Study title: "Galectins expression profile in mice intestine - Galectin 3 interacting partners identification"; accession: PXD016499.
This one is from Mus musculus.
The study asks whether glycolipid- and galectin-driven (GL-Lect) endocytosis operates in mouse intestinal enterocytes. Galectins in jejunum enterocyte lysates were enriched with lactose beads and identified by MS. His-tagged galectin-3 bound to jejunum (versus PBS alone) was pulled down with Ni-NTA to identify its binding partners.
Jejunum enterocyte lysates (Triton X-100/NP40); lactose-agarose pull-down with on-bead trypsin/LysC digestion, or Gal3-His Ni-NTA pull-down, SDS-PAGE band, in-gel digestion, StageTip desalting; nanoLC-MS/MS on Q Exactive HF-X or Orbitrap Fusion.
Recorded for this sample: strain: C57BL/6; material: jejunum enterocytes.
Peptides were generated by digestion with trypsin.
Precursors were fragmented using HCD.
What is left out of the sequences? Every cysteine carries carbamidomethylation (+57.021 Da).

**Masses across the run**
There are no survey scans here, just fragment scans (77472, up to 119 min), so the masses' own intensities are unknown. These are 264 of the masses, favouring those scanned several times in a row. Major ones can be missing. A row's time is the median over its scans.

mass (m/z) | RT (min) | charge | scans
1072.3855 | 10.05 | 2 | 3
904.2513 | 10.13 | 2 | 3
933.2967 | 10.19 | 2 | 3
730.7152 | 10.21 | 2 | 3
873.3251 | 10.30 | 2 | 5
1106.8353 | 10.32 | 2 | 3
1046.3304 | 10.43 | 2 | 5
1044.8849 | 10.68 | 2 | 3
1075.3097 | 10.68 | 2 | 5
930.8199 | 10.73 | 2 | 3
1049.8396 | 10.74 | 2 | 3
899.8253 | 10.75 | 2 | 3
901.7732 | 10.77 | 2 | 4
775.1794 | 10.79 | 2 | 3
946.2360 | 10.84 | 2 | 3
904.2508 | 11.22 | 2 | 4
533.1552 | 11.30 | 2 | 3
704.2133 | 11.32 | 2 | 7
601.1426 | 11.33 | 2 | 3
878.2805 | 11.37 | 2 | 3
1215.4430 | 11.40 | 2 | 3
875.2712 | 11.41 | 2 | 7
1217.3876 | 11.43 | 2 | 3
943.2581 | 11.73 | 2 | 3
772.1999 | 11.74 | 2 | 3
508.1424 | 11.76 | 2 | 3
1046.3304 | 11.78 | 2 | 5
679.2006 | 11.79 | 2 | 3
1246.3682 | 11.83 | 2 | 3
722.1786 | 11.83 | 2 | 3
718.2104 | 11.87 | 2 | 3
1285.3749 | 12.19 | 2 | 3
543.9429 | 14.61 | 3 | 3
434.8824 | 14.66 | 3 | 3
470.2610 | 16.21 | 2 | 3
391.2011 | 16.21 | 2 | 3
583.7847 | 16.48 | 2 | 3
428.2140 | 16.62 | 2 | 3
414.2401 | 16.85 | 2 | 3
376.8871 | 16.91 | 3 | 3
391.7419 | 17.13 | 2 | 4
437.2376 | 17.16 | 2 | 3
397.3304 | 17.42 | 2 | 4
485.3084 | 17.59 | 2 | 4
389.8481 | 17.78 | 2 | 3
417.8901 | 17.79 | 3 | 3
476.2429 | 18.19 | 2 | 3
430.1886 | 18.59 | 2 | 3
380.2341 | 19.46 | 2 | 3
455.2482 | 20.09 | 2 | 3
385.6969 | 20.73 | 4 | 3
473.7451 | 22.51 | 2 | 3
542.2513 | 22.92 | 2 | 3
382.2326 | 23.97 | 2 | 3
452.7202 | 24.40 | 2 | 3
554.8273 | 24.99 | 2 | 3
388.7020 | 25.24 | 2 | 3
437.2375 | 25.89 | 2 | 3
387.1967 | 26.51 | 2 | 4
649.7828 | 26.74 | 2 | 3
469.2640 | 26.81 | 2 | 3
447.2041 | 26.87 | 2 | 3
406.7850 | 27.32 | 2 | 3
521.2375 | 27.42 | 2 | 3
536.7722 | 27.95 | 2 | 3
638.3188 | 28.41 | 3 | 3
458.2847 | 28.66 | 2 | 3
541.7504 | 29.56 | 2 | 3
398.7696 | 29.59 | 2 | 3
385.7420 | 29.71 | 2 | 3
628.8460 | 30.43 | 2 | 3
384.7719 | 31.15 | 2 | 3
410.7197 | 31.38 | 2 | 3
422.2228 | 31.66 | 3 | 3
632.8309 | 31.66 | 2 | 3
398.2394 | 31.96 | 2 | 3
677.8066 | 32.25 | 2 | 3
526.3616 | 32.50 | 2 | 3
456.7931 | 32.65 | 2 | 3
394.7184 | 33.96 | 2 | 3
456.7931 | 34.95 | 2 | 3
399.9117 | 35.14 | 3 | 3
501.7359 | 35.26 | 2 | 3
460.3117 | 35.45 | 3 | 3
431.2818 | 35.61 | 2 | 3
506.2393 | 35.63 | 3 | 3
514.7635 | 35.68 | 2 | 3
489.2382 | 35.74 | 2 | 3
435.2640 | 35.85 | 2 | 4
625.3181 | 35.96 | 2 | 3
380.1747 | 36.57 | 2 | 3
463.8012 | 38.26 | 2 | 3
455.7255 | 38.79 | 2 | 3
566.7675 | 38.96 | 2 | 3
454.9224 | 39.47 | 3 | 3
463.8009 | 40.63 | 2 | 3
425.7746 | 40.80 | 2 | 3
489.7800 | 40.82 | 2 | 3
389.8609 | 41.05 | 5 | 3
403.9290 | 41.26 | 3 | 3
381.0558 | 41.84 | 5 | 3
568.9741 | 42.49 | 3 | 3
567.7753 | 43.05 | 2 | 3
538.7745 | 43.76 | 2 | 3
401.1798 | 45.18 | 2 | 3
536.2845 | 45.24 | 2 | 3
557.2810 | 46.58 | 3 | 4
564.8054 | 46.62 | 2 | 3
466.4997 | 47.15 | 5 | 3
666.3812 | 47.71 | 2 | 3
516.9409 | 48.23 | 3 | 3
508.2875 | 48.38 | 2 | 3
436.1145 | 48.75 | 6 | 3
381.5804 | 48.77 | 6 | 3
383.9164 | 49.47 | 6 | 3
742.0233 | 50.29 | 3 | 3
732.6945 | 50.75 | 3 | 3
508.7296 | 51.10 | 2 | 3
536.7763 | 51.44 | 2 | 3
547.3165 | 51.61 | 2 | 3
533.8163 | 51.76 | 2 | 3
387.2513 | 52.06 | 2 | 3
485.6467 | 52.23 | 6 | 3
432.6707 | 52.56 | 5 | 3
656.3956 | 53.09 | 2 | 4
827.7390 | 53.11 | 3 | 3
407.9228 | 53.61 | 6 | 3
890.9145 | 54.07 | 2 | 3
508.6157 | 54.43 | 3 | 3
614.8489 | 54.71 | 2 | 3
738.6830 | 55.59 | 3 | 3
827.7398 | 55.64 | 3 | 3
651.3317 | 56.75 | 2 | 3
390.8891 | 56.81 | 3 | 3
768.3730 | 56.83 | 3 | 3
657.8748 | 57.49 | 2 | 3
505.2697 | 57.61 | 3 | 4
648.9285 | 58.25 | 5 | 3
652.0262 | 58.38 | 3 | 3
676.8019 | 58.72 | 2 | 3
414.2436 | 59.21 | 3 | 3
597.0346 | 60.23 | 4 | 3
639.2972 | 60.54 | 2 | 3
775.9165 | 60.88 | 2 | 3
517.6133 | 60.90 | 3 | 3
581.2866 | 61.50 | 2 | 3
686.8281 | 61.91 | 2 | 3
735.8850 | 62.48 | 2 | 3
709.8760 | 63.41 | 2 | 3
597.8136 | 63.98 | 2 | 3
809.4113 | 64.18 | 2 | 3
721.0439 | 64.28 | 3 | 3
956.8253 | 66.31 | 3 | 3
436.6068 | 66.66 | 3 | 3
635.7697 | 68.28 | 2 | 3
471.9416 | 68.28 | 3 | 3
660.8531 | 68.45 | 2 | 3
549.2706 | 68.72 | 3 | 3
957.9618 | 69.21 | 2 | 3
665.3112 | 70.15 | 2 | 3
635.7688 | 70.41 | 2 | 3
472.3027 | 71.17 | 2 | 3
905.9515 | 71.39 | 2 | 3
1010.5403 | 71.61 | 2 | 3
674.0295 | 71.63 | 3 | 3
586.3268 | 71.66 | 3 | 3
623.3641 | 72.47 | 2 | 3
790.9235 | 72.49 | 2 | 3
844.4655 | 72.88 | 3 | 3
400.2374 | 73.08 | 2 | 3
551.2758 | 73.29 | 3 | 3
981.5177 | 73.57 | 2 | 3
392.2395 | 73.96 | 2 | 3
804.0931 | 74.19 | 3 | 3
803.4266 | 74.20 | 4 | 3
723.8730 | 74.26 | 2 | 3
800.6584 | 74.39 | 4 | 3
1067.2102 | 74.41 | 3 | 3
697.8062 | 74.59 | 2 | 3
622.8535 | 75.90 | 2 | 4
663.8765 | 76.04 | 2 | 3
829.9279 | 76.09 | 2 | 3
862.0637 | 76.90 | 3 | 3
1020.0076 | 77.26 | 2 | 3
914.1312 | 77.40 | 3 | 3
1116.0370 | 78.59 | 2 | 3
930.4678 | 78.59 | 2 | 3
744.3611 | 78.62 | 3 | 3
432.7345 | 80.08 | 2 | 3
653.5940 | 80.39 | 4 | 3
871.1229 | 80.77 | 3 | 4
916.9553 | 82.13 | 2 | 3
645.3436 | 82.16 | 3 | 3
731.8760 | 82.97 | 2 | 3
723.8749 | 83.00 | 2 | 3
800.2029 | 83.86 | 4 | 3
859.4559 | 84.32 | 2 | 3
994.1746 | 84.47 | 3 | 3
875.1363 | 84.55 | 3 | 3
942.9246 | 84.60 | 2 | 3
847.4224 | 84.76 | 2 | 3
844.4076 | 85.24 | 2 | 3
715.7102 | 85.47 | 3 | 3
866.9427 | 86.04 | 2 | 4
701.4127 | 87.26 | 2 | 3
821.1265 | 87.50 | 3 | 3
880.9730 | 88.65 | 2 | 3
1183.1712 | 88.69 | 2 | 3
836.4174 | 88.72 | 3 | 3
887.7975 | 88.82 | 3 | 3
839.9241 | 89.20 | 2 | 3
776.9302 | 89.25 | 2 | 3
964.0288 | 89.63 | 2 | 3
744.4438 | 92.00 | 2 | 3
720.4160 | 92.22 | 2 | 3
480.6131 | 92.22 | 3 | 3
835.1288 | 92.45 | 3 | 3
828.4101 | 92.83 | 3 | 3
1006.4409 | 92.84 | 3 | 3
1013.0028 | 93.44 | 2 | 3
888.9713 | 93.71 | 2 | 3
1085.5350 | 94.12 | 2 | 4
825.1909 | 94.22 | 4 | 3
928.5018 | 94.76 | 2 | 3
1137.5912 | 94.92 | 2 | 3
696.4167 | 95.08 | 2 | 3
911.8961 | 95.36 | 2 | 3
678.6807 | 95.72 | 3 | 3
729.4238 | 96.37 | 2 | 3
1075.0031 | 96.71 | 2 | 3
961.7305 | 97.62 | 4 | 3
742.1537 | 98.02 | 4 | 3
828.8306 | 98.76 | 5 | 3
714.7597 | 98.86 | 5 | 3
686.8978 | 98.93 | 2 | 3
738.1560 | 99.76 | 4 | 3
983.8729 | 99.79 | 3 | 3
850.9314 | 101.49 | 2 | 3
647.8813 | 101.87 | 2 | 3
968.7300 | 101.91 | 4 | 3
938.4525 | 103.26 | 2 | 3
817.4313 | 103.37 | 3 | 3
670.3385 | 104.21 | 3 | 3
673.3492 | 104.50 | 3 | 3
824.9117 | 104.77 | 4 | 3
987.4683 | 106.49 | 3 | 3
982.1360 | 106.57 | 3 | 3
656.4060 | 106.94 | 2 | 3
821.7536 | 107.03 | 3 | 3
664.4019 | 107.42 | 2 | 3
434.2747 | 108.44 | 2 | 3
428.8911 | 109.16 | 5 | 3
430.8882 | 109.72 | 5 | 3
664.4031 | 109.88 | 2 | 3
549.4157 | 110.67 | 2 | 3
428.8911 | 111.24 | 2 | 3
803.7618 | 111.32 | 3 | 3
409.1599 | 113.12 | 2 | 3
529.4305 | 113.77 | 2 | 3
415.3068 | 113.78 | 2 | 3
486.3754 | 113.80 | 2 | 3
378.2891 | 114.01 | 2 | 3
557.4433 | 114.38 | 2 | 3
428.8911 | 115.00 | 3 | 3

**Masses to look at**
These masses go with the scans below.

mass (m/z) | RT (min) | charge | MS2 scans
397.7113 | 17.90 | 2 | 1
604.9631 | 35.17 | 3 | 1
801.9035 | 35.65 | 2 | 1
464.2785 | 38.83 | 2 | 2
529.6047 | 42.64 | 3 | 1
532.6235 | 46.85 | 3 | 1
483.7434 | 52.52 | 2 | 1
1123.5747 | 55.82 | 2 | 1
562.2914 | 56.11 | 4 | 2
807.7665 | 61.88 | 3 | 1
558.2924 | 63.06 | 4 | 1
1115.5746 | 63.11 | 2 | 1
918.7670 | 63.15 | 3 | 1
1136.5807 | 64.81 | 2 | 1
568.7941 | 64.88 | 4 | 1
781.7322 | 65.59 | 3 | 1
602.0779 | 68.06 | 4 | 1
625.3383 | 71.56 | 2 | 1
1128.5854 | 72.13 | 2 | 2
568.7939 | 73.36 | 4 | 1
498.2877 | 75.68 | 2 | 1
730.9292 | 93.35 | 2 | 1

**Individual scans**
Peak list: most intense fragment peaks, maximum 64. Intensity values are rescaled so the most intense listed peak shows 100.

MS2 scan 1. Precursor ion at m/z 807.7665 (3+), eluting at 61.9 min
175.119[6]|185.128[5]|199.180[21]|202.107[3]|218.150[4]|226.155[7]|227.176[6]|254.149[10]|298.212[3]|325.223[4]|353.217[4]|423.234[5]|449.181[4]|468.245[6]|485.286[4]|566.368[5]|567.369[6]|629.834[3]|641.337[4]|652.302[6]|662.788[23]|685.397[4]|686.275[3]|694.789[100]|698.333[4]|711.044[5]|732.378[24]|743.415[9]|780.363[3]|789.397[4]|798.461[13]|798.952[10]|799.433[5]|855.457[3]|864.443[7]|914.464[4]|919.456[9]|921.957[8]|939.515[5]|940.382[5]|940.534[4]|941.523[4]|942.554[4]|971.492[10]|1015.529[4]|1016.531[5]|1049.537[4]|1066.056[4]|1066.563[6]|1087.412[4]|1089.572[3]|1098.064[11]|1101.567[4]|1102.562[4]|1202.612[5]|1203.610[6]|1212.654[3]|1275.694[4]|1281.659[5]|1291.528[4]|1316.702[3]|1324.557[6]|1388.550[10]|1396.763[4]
Possible sequences:
1. IIPGVVDGEFLPKHPQELM[Oxidation]ASK, probable
Identified fragments:
| m/z | ion |
|---|---|
| 919.456 | y8 |
| 1281.659 | y11 |
| 641.337 | y11(2+) |
| 864.443 | y15(2+) |
| 921.957 | y16(2+) |
| 971.492 | y17(2+) |
| 1049.537 | y19(2+) |
| 1098.064 | y20(2+) |
| 732.378 | y20(3+) |
| 227.176 | b2 |
| 855.457 | y8-64 |
| 743.415 | b14-17(2+) |
| 199.180 | a2 |

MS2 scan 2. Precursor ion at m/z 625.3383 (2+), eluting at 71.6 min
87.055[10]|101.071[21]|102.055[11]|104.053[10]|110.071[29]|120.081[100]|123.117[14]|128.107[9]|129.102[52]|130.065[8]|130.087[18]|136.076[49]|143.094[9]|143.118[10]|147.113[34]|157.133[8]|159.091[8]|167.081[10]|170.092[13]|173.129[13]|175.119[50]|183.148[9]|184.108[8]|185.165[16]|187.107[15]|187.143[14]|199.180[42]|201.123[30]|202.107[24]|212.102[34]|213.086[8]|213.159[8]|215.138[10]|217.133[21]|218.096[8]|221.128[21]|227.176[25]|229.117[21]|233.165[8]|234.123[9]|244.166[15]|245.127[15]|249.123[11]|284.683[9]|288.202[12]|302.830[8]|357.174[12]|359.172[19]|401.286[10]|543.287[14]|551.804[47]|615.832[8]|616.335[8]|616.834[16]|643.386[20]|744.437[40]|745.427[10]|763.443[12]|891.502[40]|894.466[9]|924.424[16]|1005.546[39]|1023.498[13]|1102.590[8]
Possible sequences:
1. FPNFTNQLLR, confident
Identified fragments:
| m/z | ion |
|---|---|
| 175.119 | y1 |
| 288.202 | y2 |
| 401.286 | y3 |
| 643.386 | y5 |
| 744.437 | y6 |
| 891.502 | y7 |
| 1005.546 | y8 |
| 1102.590 | y9 |
| 551.804 | y9(2+) |
| 245.127 | b2 |
| 359.172 | b3 |
| 543.287 | y9-17(2+) |
| 217.133 | a2 |
| 616.335 | prec-18(2+) |
| 87.055 | N immonium |
| 101.071 | Q immonium |
| 120.081 | F immonium |

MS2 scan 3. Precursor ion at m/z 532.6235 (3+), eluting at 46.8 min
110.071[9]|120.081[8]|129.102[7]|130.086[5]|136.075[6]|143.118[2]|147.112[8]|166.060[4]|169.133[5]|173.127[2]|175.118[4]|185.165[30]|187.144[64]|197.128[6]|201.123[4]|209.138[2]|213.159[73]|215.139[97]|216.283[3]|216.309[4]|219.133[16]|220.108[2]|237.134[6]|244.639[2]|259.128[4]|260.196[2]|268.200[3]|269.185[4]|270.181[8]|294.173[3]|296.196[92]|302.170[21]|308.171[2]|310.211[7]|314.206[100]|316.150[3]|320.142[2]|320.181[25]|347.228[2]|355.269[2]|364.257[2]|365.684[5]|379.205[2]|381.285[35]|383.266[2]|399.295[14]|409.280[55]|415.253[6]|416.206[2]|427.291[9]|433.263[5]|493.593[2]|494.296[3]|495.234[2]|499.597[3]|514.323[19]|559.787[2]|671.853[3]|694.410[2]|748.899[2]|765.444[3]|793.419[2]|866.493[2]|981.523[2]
Possible sequences:
1. VHQLHDTASIFSLK, probable
Identified fragments:
| m/z | ion |
|---|---|
| 147.112 | y1 |
| 260.196 | y2 |
| 347.228 | y3 |
| 494.296 | y4 |
| 694.410 | y6 |
| 765.444 | y7 |
| 866.493 | y8 |
| 981.523 | y9 |
| 559.787 | y10(2+) |
| 748.899 | y13(2+) |
| 499.597 | y13(3+) |
| 237.134 | b2 |
| 308.171 | b5(2+) |
| 365.684 | b6(2+) |
| 416.206 | b7(2+) |
| 129.102 | y1-18 |
| 130.086 | y1-17 |
| 671.853 | y12-17(2+) |
| 209.138 | a2 |
| 110.071 | H immonium |
| 120.081 | F immonium |

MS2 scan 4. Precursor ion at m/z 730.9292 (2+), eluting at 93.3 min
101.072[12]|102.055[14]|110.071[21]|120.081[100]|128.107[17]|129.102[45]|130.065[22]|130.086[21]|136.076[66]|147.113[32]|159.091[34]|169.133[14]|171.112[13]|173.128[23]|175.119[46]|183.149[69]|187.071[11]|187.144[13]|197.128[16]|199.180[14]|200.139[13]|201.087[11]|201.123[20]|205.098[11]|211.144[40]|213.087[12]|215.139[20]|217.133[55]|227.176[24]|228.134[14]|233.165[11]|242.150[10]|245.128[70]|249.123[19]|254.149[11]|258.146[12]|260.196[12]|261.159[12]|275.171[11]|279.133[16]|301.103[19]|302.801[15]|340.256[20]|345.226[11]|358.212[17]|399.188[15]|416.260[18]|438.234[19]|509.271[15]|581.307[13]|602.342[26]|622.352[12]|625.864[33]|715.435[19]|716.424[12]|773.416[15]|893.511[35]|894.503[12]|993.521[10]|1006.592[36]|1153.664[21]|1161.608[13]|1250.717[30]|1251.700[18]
Possible sequences: none found

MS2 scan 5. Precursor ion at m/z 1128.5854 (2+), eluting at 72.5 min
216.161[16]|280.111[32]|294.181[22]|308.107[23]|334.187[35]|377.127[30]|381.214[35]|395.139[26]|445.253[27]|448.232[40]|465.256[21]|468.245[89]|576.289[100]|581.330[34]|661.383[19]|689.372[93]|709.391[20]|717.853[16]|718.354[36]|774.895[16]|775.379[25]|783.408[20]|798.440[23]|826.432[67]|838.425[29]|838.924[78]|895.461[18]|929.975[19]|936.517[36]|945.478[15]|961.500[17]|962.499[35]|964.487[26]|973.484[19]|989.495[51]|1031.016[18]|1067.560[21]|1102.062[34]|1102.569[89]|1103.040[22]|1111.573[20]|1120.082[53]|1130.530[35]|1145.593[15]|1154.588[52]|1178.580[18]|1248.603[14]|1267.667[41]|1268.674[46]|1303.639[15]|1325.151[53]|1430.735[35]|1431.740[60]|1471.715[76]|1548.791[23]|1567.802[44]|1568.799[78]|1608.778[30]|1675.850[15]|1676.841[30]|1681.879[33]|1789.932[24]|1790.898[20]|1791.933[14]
Possible sequences:
1. [Delta:H(2)C(2)]-LGHNQLHYLSMGGLQISSFK, probable
Identified fragments:
| m/z | ion |
|---|---|
| 294.181 | y2 |
| 381.214 | y3 |
| 468.245 | y4 |
| 581.330 | y5 |
| 709.391 | y6 |
| 936.517 | y9 |
| 1067.560 | y10 |
| 1154.588 | y11 |
| 1267.667 | y12 |
| 1430.735 | y13 |
| 1567.802 | y14 |
| 334.187 | b3 |
| 448.232 | b4 |
| 576.289 | b5 |
| 689.372 | b6 |
| 826.432 | b7 |
| 989.495 | b8 |
| 717.853 | b13(2+) |
| 1675.850 | b15 |
| 838.425 | b15(2+) |
| 1303.639 | b11-17 |
| 929.975 | b17-17(2+) |
| 973.484 | b18-17(2+) |
| 661.383 | a6 |
| 798.440 | a7 |
| 961.500 | a8 |
| 1120.082 | prec-17(2+) |
| 1268.674 | y12 13C |
| 1431.740 | y13 13C |
| 1568.799 | y14 13C |
| 1676.841 | b15 13C |

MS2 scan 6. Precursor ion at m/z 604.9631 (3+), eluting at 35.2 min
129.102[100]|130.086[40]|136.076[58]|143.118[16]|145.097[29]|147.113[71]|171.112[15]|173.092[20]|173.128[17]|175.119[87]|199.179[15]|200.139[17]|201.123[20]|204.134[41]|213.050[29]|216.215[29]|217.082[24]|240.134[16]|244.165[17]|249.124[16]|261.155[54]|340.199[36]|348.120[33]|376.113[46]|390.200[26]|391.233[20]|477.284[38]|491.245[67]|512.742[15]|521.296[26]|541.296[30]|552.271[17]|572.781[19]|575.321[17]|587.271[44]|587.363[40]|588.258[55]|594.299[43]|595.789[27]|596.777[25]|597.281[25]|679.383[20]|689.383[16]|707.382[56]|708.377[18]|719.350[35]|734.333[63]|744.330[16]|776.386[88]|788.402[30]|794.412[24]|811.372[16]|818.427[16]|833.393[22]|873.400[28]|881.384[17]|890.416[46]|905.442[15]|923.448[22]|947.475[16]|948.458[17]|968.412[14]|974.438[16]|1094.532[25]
Possible sequences:
1. TAIHNGLSENGLDTEGGK, confident
Identified fragments:
| m/z | ion |
|---|---|
| 147.113 | y1 |
| 204.134 | y2 |
| 261.155 | y3 |
| 390.200 | y4 |
| 491.245 | y5 |
| 719.350 | y7 |
| 776.386 | y8 |
| 890.416 | y9 |
| 173.092 | b2 |
| 594.299 | b6 |
| 707.382 | b7 |
| 794.412 | b8 |
| 923.448 | b9 |
| 1094.532 | b11 |
| 129.102 | y1-18 |
| 130.086 | y1-17 |
| 588.258 | y6-18 |
| 873.400 | y9-17 |
| 905.442 | b9-18 |
| 595.789 | b12-17(2+) |
| 145.097 | a2 |
| 679.383 | a7 |
| 143.118 | int. GL-28 |
| 171.112 | int. GL |
| 173.128 | int. LS-28 |
| 201.123 | int. LS |
| 217.082 | int. SE |

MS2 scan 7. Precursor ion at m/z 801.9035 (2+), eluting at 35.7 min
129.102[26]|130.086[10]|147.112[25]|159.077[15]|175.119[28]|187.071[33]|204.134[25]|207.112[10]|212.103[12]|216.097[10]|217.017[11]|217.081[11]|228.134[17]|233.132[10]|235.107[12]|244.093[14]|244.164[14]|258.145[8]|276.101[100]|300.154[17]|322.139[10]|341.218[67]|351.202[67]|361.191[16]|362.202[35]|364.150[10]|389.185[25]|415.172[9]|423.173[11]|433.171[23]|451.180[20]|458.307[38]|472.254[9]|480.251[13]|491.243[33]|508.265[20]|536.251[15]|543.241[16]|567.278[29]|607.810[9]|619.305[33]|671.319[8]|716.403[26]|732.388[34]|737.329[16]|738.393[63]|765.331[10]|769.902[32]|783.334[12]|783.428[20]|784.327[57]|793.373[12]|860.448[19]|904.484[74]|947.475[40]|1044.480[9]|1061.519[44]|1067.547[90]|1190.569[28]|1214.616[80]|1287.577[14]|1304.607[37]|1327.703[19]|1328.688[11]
Possible sequences:
1. GAM[Oxidation]IFYTSGTTGRPK, confident
Identified fragments:
| m/z | ion |
|---|---|
| 147.112 | y1 |
| 244.164 | y2 |
| 716.403 | y7 |
| 904.484 | y9 |
| 1067.547 | y10 |
| 1214.616 | y11 |
| 607.810 | y11(2+) |
| 1327.703 | y12 |
| 276.101 | b3 |
| 389.185 | b4 |
| 536.251 | b5 |
| 129.102 | y1-18 |
| 130.086 | y1-17 |
| 212.103 | b3-64 |
| 472.254 | b5-64 |
| 671.319 | b13-18(2+) |
| 361.191 | a4 |
| 769.902 | prec-64(2+) |
Looks chimeric with: DALNENSQLQESQK (2+), giving b2 187.071, b3 300.154, y3 362.202, y4 491.243, b5 543.241, y5 619.305, y6 732.388, y7 860.448, y8 947.475, y9 1061.519, y10 1190.569, y11 1304.607

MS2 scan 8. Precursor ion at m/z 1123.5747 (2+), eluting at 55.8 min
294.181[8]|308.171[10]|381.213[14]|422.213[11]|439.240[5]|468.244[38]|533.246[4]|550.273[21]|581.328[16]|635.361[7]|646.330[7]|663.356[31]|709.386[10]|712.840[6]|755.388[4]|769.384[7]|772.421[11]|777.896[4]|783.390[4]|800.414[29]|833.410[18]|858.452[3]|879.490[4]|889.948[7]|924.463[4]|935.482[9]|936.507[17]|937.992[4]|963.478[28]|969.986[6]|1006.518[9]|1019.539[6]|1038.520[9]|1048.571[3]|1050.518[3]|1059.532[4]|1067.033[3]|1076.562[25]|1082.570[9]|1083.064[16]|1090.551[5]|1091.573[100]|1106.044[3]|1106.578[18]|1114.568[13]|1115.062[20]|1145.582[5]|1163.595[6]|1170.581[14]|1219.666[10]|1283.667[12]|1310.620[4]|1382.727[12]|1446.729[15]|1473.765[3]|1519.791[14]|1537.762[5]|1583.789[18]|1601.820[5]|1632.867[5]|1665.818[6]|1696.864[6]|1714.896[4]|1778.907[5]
Relative to scan 5, the neutral mass is about 10.02 Da lighter. Recurring here: scan 5's y2, y3, y4, y5, y6 and y9. Moved by the same mass, divided by the ion's charge: that scan's b13(2+) to 712.840, b15 to 1665.818, b15(2+) to 833.410.
Possible sequences:
1. LGHNQLHYLSM[Oxidation]GGLQISSFK, confident
Identified fragments:
| m/z | ion |
|---|---|
| 294.181 | y2 |
| 381.213 | y3 |
| 468.244 | y4 |
| 581.328 | y5 |
| 709.386 | y6 |
| 879.490 | y8 |
| 936.507 | y9 |
| 1170.581 | y11 |
| 1283.667 | y12 |
| 1446.729 | y13 |
| 1583.789 | y14 |
| 1696.864 | y15 |
| 969.986 | y17(2+) |
| 1038.520 | y18(2+) |
| 1067.033 | y19(2+) |
| 308.171 | b3 |
| 422.213 | b4 |
| 550.273 | b5 |
| 663.356 | b6 |
| 800.414 | b7 |
| 963.478 | b8 |
| 1076.562 | b9 |
| 1163.595 | b10 |
| 1310.620 | b11 |
| 712.840 | b13(2+) |
| 1537.762 | b14 |
| 769.384 | b14(2+) |
| 1665.818 | b15 |
| 833.410 | b15(2+) |
| 1778.907 | b16 |
| 889.948 | b16(2+) |
| 1050.518 | b19(2+) |
| 1106.578 | y11-64 |
| 1219.666 | y12-64 |
| 1382.727 | y13-64 |
| 1519.791 | y14-64 |
| 1632.867 | y15-64 |
| 937.992 | y17-64(2+) |
| 1006.518 | y18-64(2+) |
| 533.246 | b5-17 |
| 646.330 | b6-17 |
| 783.390 | b7-17 |
| 1059.532 | b9-17 |
| 1145.582 | b10-18 |
| 1473.765 | b14-64 |
| 1601.820 | b15-64 |
| 1714.896 | b16-64 |
| 924.463 | b17-18(2+) |
| 635.361 | a6 |
| 772.421 | a7 |
| 935.482 | a8 |
| 1048.571 | a9 |
| 1091.573 | prec-64(2+) |
| 1114.568 | prec-18(2+) |
| 1115.062 | prec-17(2+) |

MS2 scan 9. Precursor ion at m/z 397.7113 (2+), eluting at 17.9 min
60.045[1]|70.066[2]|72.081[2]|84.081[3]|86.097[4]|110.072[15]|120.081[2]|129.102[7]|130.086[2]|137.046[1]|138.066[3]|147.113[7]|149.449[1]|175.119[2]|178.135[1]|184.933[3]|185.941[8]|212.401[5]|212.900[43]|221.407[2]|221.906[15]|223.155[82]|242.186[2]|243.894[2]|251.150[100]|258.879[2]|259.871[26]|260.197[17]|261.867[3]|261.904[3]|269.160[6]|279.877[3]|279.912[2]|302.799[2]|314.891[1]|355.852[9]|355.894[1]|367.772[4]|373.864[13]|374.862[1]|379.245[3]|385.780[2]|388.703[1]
Possible sequences: unidentified

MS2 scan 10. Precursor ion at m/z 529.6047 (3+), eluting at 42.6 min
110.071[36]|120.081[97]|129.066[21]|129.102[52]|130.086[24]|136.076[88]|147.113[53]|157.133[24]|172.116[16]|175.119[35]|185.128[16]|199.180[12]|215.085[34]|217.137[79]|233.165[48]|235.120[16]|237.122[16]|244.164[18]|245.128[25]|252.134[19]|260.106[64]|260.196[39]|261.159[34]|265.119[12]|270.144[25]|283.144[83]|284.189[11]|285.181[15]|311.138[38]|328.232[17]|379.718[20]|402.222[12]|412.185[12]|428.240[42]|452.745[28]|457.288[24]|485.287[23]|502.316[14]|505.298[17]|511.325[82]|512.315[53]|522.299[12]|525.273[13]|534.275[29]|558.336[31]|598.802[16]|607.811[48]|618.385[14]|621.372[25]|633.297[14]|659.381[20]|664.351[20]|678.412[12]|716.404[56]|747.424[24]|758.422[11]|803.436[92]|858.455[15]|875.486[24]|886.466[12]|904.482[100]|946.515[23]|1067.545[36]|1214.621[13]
Relative to scan 7, the neutral mass is about 16.00 Da lighter. Recurring here: that scan's y1, y2, y7, y9, y10, y11 and y11(2+). Shifted by that mass: scan 7's b3 to 260.106.
Possible sequences:
1. GAMIFYTSGTTGRPK, confident
Identified fragments:
| m/z | ion |
|---|---|
| 147.113 | y1 |
| 244.164 | y2 |
| 457.288 | y4 |
| 558.336 | y5 |
| 659.381 | y6 |
| 716.404 | y7 |
| 803.436 | y8 |
| 402.222 | y8(2+) |
| 904.482 | y9 |
| 452.745 | y9(2+) |
| 1067.545 | y10 |
| 534.275 | y10(2+) |
| 1214.621 | y11 |
| 607.811 | y11(2+) |
| 664.351 | y12(2+) |
| 129.066 | b2 |
| 260.106 | b3 |
| 129.102 | y1-18 |
| 130.086 | y1-17 |
| 886.466 | y9-18 |
| 525.273 | y10-18(2+) |
| 598.802 | y11-18(2+) |
| 233.165 | int. IF-28 |
| 237.122 | int. YT-28 |
| 261.159 | int. IF |
| 265.119 | int. YT |
| 283.144 | int. FY-28 |
| 311.138 | int. FY |
| 412.185 | int. FYT |
| 120.081 | F immonium |
| 136.076 | Y immonium |

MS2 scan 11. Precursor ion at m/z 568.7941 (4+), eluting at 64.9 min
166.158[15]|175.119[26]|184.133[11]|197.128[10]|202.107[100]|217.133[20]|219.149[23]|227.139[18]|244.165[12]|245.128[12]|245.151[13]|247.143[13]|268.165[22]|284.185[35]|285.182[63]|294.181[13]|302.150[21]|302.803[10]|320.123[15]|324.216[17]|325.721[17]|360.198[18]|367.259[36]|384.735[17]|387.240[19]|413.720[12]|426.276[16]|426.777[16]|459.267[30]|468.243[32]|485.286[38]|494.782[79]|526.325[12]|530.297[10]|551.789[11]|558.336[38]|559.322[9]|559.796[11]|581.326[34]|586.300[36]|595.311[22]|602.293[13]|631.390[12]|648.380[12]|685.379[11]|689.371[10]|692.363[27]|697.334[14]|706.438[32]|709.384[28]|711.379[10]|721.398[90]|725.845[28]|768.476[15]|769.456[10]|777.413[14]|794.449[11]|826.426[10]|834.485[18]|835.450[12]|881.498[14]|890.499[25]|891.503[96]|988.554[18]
Compared with scan 5, this peptide measures about 15.99 Da heavier. The peaks in common include that scan's b6, b7, y2, y4, y5 and y6. Moved by the same mass, divided by the ion's charge: scan 5's b13(2+) to 725.845.
Possible sequences:
1. [Delta:H(2)C(2)]-LGHNQLHYLSM[Oxidation]GGLQISSFK, possible
Identified fragments:
| m/z | ion |
|---|---|
| 294.181 | y2 |
| 468.243 | y4 |
| 581.326 | y5 |
| 709.384 | y6 |
| 197.128 | b2 |
| 689.371 | b6 |
| 826.426 | b7 |
| 413.720 | b7(2+) |
| 551.789 | b9(2+) |
| 595.311 | b10(2+) |
| 697.334 | b12(2+) |
| 725.845 | b13(2+) |
| 692.363 | y6-17 |
| 586.300 | b10-18(2+) |

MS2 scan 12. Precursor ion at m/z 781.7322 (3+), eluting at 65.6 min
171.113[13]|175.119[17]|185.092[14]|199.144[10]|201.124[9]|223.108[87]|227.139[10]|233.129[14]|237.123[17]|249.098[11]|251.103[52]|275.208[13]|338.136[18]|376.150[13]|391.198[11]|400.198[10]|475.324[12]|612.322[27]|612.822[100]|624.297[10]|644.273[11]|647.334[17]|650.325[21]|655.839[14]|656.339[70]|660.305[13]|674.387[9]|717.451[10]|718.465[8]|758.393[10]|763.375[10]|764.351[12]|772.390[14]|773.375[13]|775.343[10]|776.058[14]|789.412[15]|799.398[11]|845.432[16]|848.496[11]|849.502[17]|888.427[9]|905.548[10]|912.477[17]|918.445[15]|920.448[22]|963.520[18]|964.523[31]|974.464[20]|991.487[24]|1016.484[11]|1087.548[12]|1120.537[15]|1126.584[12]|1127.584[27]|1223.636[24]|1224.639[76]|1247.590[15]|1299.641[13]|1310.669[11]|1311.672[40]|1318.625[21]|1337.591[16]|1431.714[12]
Possible sequences:
1. [Acetyl]-KVDGQQTIIACIESHQFQAK, possible
Identified fragments:
| m/z | ion |
|---|---|
| 758.393 | y6 |
| 845.432 | y7 |
| 974.464 | y8 |
| 1087.548 | y9 |
| 1247.590 | y10 |
| 624.297 | y10(2+) |
| 1318.625 | y11 |
| 1431.714 | y12 |
| 171.113 | b1 |
| 799.398 | b7 |
| 400.198 | b7(2+) |
| 912.477 | b8 |
| 201.124 | y2-17 |
| 391.198 | b7-18(2+) |
| 776.058 | prec-17(3+) |

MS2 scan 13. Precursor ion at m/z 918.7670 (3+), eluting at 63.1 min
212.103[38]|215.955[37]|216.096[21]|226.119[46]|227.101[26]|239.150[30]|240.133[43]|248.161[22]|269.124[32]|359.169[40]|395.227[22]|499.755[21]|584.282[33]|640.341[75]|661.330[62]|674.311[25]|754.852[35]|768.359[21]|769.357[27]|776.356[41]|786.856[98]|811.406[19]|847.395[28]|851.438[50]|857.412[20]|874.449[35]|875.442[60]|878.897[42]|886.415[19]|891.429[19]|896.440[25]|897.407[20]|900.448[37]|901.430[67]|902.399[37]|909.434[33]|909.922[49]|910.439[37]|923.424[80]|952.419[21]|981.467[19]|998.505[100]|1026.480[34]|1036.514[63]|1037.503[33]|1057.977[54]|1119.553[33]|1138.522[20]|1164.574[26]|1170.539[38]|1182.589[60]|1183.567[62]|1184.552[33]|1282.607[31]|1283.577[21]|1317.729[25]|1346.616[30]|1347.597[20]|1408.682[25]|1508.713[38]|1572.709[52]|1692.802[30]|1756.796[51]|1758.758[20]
Possible sequences:
1. ASQKPQPNFPSPEYM[Oxidation]IFDHEFTK, confident
Identified fragments:
| m/z | ion |
|---|---|
| 248.161 | y2 |
| 395.227 | y3 |
| 661.330 | y5 |
| 776.356 | y6 |
| 923.424 | y7 |
| 1036.514 | y8 |
| 1346.616 | y10 |
| 1572.709 | y12 |
| 786.856 | y12(2+) |
| 1756.796 | y14 |
| 878.897 | y14(2+) |
| 952.419 | y15(2+) |
| 1057.977 | y17(2+) |
| 1170.539 | y19(2+) |
| 640.341 | b6 |
| 851.438 | b8 |
| 998.505 | b9 |
| 499.755 | b9(2+) |
| 1182.589 | b11 |
| 1408.682 | b13 |
| 1119.553 | y9-64 |
| 1282.607 | y10-64 |
| 1508.713 | y12-64 |
| 754.852 | y12-64(2+) |
| 269.124 | b3-18 |
| 981.467 | b9-17 |
| 1164.574 | b11-18 |
| 212.103 | int. PN |
| 216.096 | int. SQ |
| 226.119 | int. PQ |
| 227.101 | int. PE |
| 359.169 | int. PNF |
| 584.282 | int. PQPNF |

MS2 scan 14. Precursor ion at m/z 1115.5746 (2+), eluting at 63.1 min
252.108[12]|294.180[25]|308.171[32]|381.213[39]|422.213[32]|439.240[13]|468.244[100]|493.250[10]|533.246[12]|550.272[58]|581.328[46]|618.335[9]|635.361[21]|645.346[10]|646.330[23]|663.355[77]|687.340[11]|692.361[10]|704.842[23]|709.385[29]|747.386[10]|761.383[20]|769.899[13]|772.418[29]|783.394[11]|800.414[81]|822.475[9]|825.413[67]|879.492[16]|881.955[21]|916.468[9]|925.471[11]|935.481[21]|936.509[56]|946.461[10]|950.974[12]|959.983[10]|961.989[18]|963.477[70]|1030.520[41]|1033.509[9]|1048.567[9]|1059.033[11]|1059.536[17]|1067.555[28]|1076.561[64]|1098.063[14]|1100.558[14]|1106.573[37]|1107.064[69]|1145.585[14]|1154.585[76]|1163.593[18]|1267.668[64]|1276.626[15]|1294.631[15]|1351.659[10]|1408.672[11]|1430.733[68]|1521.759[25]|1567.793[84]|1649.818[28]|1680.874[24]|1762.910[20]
Relative to scan 8, this peptide measures about 16.00 Da lighter. The peaks in common include scan 8's b10, y2, y3, y4, y5, y6, y8 and y9. Shifted by that mass, divided by the ion's charge: scan 8's b11 to 1294.631, b13(2+) to 704.842, b14 to 1521.759, b14(2+) to 761.383, b15 to 1649.818.
Possible sequences:
1. LGHNQLHYLSMGGLQISSFK, confident
Identified fragments:
| m/z | ion |
|---|---|
| 294.180 | y2 |
| 381.213 | y3 |
| 468.244 | y4 |
| 581.328 | y5 |
| 709.385 | y6 |
| 822.475 | y7 |
| 879.492 | y8 |
| 936.509 | y9 |
| 1067.555 | y10 |
| 1154.585 | y11 |
| 1267.668 | y12 |
| 1430.733 | y13 |
| 1567.793 | y14 |
| 1680.874 | y15 |
| 961.989 | y17(2+) |
| 1030.520 | y18(2+) |
| 1059.033 | y19(2+) |
| 308.171 | b3 |
| 422.213 | b4 |
| 550.272 | b5 |
| 663.355 | b6 |
| 800.414 | b7 |
| 963.477 | b8 |
| 1076.561 | b9 |
| 1163.593 | b10 |
| 1294.631 | b11 |
| 1351.659 | b12 |
| 1408.672 | b13 |
| 704.842 | b13(2+) |
| 1521.759 | b14 |
| 761.383 | b14(2+) |
| 1649.818 | b15 |
| 825.413 | b15(2+) |
| 1762.910 | b16 |
| 881.955 | b16(2+) |
| 925.471 | b17(2+) |
| 692.361 | y6-17 |
| 533.246 | b5-17 |
| 645.346 | b6-18 |
| 646.330 | b6-17 |
| 783.394 | b7-17 |
| 1059.536 | b9-17 |
| 1145.585 | b10-18 |
| 1276.626 | b11-18 |
| 916.468 | b17-18(2+) |
| 959.983 | b18-18(2+) |
| 1033.509 | b19-18(2+) |
| 635.361 | a6 |
| 772.418 | a7 |
| 935.481 | a8 |
| 1048.567 | a9 |
| 1106.573 | prec-18(2+) |
| 1107.064 | prec-17(2+) |
| 252.108 | int. HN |
| 493.250 | int. HNQL |

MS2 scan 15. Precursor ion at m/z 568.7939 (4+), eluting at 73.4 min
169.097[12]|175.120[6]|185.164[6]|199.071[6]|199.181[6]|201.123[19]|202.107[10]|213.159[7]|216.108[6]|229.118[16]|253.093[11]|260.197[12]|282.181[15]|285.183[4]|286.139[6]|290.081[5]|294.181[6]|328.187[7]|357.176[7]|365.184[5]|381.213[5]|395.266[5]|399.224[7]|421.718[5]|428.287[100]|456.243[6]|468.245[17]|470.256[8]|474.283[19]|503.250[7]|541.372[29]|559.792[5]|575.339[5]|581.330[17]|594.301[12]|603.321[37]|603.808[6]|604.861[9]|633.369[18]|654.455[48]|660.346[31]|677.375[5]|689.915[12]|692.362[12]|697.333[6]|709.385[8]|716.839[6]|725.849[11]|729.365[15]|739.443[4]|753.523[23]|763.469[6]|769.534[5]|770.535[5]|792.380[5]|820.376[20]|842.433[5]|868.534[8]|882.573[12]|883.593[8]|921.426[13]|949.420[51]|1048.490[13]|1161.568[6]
Possible sequences:
1. [Acetyl]-LGHNQLHYLSMGGLQISSFK, unlikely
Identified fragments:
| m/z | ion |
|---|---|
| 294.181 | y2 |
| 381.213 | y3 |
| 468.245 | y4 |
| 581.330 | y5 |
| 709.385 | y6 |
| 842.433 | b7 |
| 421.718 | b7(2+) |
| 503.250 | b8(2+) |
| 559.792 | b9(2+) |
| 697.333 | b12(2+) |
| 725.849 | b13(2+) |
| 692.362 | y6-17 |
| 594.301 | b10-18(2+) |
| 716.839 | b13-18(2+) |

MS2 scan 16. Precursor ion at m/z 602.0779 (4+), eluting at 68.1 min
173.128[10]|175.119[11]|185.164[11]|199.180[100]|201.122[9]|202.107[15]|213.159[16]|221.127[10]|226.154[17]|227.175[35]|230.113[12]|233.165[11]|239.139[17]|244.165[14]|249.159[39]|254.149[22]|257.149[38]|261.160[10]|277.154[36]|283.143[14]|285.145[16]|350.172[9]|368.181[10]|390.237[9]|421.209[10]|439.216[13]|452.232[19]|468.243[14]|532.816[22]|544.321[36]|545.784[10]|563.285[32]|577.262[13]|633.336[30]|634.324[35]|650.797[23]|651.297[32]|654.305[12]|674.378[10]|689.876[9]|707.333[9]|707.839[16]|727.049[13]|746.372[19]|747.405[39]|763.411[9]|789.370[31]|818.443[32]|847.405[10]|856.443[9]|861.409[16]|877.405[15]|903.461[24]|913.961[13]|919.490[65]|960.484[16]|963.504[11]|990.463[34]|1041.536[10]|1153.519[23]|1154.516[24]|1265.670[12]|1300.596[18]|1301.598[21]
Against scan 1, this peptide measures about 16.00 Da lighter. The peaks in common include scan 1's b2. Moved by the same mass, divided by the ion's charge: that scan's y8 to 903.461, y11 to 1265.670, y11(2+) to 633.336, y15(2+) to 856.443, y16(2+) to 913.961.
Possible sequences:
1. IIPGVVDGEFLPKHPQELMASK, probable
Identified fragments:
| m/z | ion |
|---|---|
| 903.461 | y8 |
| 452.232 | y8(2+) |
| 1265.670 | y11 |
| 633.336 | y11(2+) |
| 689.876 | y12(2+) |
| 763.411 | y13(2+) |
| 856.443 | y15(2+) |
| 913.961 | y16(2+) |
| 963.504 | y17(2+) |
| 1041.536 | y19(2+) |
| 727.049 | y20(3+) |
| 227.175 | b2 |
| 789.370 | y7-17 |
| 674.378 | b13-18(2+) |
| 199.180 | a2 |
| 254.149 | int. PGV |
| 468.243 | int. PQEL |

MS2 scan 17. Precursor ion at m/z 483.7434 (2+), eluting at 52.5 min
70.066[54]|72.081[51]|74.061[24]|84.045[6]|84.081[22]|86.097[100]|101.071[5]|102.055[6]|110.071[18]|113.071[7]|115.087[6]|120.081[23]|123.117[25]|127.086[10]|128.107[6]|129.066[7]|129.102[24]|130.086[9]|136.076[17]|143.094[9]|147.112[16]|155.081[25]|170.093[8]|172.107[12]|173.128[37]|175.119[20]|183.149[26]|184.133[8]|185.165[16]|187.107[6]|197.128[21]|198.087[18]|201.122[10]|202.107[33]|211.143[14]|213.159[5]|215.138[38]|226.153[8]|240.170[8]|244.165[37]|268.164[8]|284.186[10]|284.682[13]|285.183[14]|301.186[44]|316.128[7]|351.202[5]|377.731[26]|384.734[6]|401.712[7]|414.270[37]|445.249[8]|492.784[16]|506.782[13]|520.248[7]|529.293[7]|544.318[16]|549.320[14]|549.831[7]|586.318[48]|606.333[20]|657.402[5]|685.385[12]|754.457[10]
Possible sequences:
1. [Delta:H(2)C(2)]-NGYGFINR, possible
Identified fragments:
| m/z | ion |
|---|---|
| 175.119 | y1 |
| 549.320 | y4 |
| 606.333 | y5 |
| 198.087 | b2 |
| 113.071 | a1 |
| 170.093 | a2 |
| 86.097 | L/I immonium |
| 120.081 | F immonium |
| 136.076 | Y immonium |

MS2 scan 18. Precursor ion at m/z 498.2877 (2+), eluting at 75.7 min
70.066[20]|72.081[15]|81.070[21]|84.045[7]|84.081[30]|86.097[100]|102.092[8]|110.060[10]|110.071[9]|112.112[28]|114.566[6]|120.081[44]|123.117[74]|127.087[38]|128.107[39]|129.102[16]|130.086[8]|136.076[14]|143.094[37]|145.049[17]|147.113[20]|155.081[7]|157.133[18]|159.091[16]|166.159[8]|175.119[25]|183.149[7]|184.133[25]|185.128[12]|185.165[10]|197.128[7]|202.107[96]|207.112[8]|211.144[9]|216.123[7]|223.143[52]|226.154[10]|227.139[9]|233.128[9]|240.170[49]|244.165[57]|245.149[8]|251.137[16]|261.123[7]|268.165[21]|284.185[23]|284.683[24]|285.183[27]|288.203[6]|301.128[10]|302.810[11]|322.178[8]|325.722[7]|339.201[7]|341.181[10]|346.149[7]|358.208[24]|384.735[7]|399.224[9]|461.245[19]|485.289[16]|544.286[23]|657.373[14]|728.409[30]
Possible sequences:
1. [Delta:H(2)C(2)]-QLALWNPK, probable
Identified fragments:
| m/z | ion |
|---|---|
| 147.113 | y1 |
| 244.165 | y2 |
| 358.208 | y3 |
| 544.286 | y4 |
| 657.373 | y5 |
| 728.409 | y6 |
| 155.081 | b1 |
| 268.165 | b2 |
| 339.201 | b3 |
| 129.102 | y1-18 |
| 130.086 | y1-17 |
| 226.154 | y2-18 |
| 227.139 | y2-17 |
| 341.181 | y3-17 |
| 251.137 | b2-17 |
| 322.178 | b3-17 |
| 127.087 | a1 |
| 240.170 | a2 |
| 70.066 | P immonium |
| 84.045 | Q-17 immonium |
| 84.081 | K-17 immonium |
| 86.097 | L/I immonium |
| 159.091 | W immonium |

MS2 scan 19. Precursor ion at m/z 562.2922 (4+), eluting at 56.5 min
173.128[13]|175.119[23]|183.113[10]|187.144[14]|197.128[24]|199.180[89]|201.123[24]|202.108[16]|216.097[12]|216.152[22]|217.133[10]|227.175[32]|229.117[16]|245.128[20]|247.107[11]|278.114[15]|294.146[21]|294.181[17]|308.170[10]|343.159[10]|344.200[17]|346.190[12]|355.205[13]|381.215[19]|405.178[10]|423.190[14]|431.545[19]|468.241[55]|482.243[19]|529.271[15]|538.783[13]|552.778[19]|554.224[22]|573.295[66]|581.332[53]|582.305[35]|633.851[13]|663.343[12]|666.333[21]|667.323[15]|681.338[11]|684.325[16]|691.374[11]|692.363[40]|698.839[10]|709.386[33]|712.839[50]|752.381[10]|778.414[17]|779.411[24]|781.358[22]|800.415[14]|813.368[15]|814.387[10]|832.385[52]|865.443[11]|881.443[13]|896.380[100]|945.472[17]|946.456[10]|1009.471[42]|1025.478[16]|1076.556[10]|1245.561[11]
The same neutral mass as scan 8, in a different charge state. Recurring here: that scan's b7, b9, b13(2+), y2, y3, y4, y5 and y6.
Possible sequences:
1. LGHNQLHYLSM[Oxidation]GGLQISSFK, confident
Identified fragments:
| m/z | ion |
|---|---|
| 294.181 | y2 |
| 381.215 | y3 |
| 468.241 | y4 |
| 581.332 | y5 |
| 709.386 | y6 |
| 308.170 | b3 |
| 800.415 | b7 |
| 482.243 | b8(2+) |
| 1076.556 | b9 |
| 538.783 | b9(2+) |
| 582.305 | b10(2+) |
| 684.325 | b12(2+) |
| 712.839 | b13(2+) |
| 691.374 | y6-18 |
| 692.363 | y6-17 |
| 346.190 | y6-18(2+) |
| 945.472 | b8-18 |
| 946.456 | b8-17 |
| 573.295 | b10-18(2+) |
| 881.443 | b16-17(2+) |
| 405.178 | int. LSM[Oxidation]G |
Looks chimeric with: ILDNLMEM[Oxidation]K (2+), giving b2 227.175, y2 294.146, y3 423.190, y6 781.358, y7 896.380, y8 1009.471

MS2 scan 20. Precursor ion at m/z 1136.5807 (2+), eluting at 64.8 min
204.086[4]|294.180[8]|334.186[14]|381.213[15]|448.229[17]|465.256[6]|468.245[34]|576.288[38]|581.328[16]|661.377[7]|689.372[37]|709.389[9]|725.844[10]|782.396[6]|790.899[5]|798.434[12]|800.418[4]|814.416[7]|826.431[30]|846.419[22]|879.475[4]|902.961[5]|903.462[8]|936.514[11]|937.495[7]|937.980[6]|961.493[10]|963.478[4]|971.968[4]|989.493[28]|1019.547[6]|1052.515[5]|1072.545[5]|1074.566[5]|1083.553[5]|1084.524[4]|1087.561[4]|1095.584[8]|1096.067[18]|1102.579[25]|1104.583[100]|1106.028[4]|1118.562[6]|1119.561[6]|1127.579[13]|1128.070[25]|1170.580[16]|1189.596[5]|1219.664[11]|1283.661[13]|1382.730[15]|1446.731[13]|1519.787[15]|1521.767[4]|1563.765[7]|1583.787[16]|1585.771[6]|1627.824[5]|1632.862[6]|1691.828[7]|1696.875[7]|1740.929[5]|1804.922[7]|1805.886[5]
Compared with scan 5, the neutral mass is about 15.99 Da heavier. The peaks in common include that scan's b7, b8, y2, y3, y4, y5, y6 and y9. Shifted by that mass, divided by the ion's charge: scan 5's b13(2+) to 725.844, b15 to 1691.828, b15(2+) to 846.419, y10 to 1083.553, y11 to 1170.580.
Possible sequences:
1. [Delta:H(2)C(2)]-LGHNQLHYLSM[Oxidation]GGLQISSFK, probable
Identified fragments:
| m/z | ion |
|---|---|
| 294.180 | y2 |
| 381.213 | y3 |
| 468.245 | y4 |
| 581.328 | y5 |
| 709.389 | y6 |
| 936.514 | y9 |
| 1083.553 | y10 |
| 1170.580 | y11 |
| 1283.661 | y12 |
| 1446.731 | y13 |
| 1583.787 | y14 |
| 1696.875 | y15 |
| 334.186 | b3 |
| 448.229 | b4 |
| 576.288 | b5 |
| 689.372 | b6 |
| 826.431 | b7 |
| 989.493 | b8 |
| 1102.579 | b9 |
| 725.844 | b13(2+) |
| 1563.765 | b14 |
| 782.396 | b14(2+) |
| 1691.828 | b15 |
| 846.419 | b15(2+) |
| 1804.922 | b16 |
| 902.961 | b16(2+) |
| 1019.547 | y10-64 |
| 1219.664 | y12-64 |
| 1382.730 | y13-64 |
| 1519.787 | y14-64 |
| 1632.862 | y15-64 |
| 1627.824 | b15-64 |
| 661.377 | a6 |
| 798.434 | a7 |
| 961.493 | a8 |
| 1104.583 | prec-64(2+) |
| 1127.579 | prec-18(2+) |
| 1128.070 | prec-17(2+) |
| 903.462 | b16(2+) 13C |

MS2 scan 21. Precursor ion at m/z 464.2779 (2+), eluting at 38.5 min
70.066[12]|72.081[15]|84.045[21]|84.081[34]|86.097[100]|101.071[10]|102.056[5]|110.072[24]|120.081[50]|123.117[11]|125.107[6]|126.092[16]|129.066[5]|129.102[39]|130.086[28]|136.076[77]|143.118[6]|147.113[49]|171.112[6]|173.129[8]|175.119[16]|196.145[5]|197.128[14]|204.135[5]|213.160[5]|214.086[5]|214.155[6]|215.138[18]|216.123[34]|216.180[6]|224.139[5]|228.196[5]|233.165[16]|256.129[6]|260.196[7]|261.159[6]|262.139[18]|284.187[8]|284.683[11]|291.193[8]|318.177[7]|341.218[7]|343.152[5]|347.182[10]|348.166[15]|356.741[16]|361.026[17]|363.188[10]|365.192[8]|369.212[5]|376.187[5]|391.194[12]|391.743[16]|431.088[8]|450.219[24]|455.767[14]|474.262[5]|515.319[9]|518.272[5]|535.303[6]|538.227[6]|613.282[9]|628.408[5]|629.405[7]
Possible sequences:
1. [Acetyl]-KELPSALK, possible
Identified fragments:
| m/z | ion |
|---|---|
| 147.113 | y1 |
| 260.196 | y2 |
| 515.319 | y5 |
| 628.408 | y6 |
| 171.112 | b1 |
| 129.102 | y1-18 |
| 130.086 | y1-17 |
| 143.118 | a1 |
| 455.767 | prec-17(2+) |
| 256.129 | int. PSA |
| 369.212 | int. LPSA |
| 70.066 | P immonium |
| 84.045 | E-18 immonium |
| 84.081 | K-17 immonium |
| 86.097 | L/I immonium |
| 102.056 | E immonium |

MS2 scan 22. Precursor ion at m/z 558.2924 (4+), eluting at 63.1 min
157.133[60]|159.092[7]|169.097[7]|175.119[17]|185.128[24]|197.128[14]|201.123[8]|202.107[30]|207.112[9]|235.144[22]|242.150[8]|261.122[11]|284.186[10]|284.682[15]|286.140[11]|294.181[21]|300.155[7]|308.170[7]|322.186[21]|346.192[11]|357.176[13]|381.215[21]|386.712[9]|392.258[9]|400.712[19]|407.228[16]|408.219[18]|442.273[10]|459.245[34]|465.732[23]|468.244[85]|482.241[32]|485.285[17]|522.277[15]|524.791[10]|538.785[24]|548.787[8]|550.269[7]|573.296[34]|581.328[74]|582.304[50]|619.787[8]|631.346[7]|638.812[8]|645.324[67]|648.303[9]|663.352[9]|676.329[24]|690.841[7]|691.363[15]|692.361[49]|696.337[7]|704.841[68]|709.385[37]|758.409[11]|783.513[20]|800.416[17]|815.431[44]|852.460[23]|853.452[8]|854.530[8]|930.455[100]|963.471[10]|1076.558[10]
The same neutral mass as scan 14, at another charge and at about the same time. The peaks in common include scan 14's b8, b9, b13(2+), y2, y3, y4, y5 and y6.
Possible sequences:
1. LGHNQLHYLSMGGLQISSFK, confident
Identified fragments:
| m/z | ion |
|---|---|
| 294.181 | y2 |
| 381.215 | y3 |
| 468.244 | y4 |
| 581.328 | y5 |
| 709.385 | y6 |
| 308.170 | b3 |
| 550.269 | b5 |
| 663.352 | b6 |
| 800.416 | b7 |
| 400.712 | b7(2+) |
| 963.471 | b8 |
| 482.241 | b8(2+) |
| 1076.558 | b9 |
| 538.785 | b9(2+) |
| 582.304 | b10(2+) |
| 676.329 | b12(2+) |
| 704.841 | b13(2+) |
| 692.361 | y6-17 |
| 346.192 | y6-18(2+) |
| 573.296 | b10-18(2+) |
| 638.812 | b11-18(2+) |
| 696.337 | b13-17(2+) |
| 522.277 | a5 |
| 201.123 | int. LS |
| 242.150 | int. QL |

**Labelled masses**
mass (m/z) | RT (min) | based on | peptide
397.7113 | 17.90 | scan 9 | unlabelled
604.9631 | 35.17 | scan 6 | TAIHNGLSENGLDTEGGK
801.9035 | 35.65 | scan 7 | GAM[Oxidation]IFYTSGTTGRPK
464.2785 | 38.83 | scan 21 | [Acetyl]-KELPSALK (uncertain)
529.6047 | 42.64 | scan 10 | GAMIFYTSGTTGRPK
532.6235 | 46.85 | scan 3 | VHQLHDTASIFSLK
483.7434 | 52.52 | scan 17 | [Delta:H(2)C(2)]-NGYGFINR (uncertain)
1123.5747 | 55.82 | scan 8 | LGHNQLHYLSM[Oxidation]GGLQISSFK
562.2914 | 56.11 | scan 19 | LGHNQLHYLSM[Oxidation]GGLQISSFK
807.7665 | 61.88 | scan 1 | IIPGVVDGEFLPKHPQELM[Oxidation]ASK
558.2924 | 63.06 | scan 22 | LGHNQLHYLSMGGLQISSFK
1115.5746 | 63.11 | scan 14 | LGHNQLHYLSMGGLQISSFK
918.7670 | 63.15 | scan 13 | ASQKPQPNFPSPEYM[Oxidation]IFDHEFTK
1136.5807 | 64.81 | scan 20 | [Delta:H(2)C(2)]-LGHNQLHYLSM[Oxidation]GGLQISSFK
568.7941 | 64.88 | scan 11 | [Delta:H(2)C(2)]-LGHNQLHYLSM[Oxidation]GGLQISSFK (uncertain)
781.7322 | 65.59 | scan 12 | [Acetyl]-KVDGQQTIIACIESHQFQAK (only a guess)
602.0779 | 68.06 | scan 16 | IIPGVVDGEFLPKHPQELMASK
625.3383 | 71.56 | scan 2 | FPNFTNQLLR
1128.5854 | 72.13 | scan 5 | [Delta:H(2)C(2)]-LGHNQLHYLSMGGLQISSFK
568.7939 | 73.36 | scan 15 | [Acetyl]-LGHNQLHYLSMGGLQISSFK (only a guess)
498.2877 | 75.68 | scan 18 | [Delta:H(2)C(2)]-QLALWNPK
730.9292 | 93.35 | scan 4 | unlabelled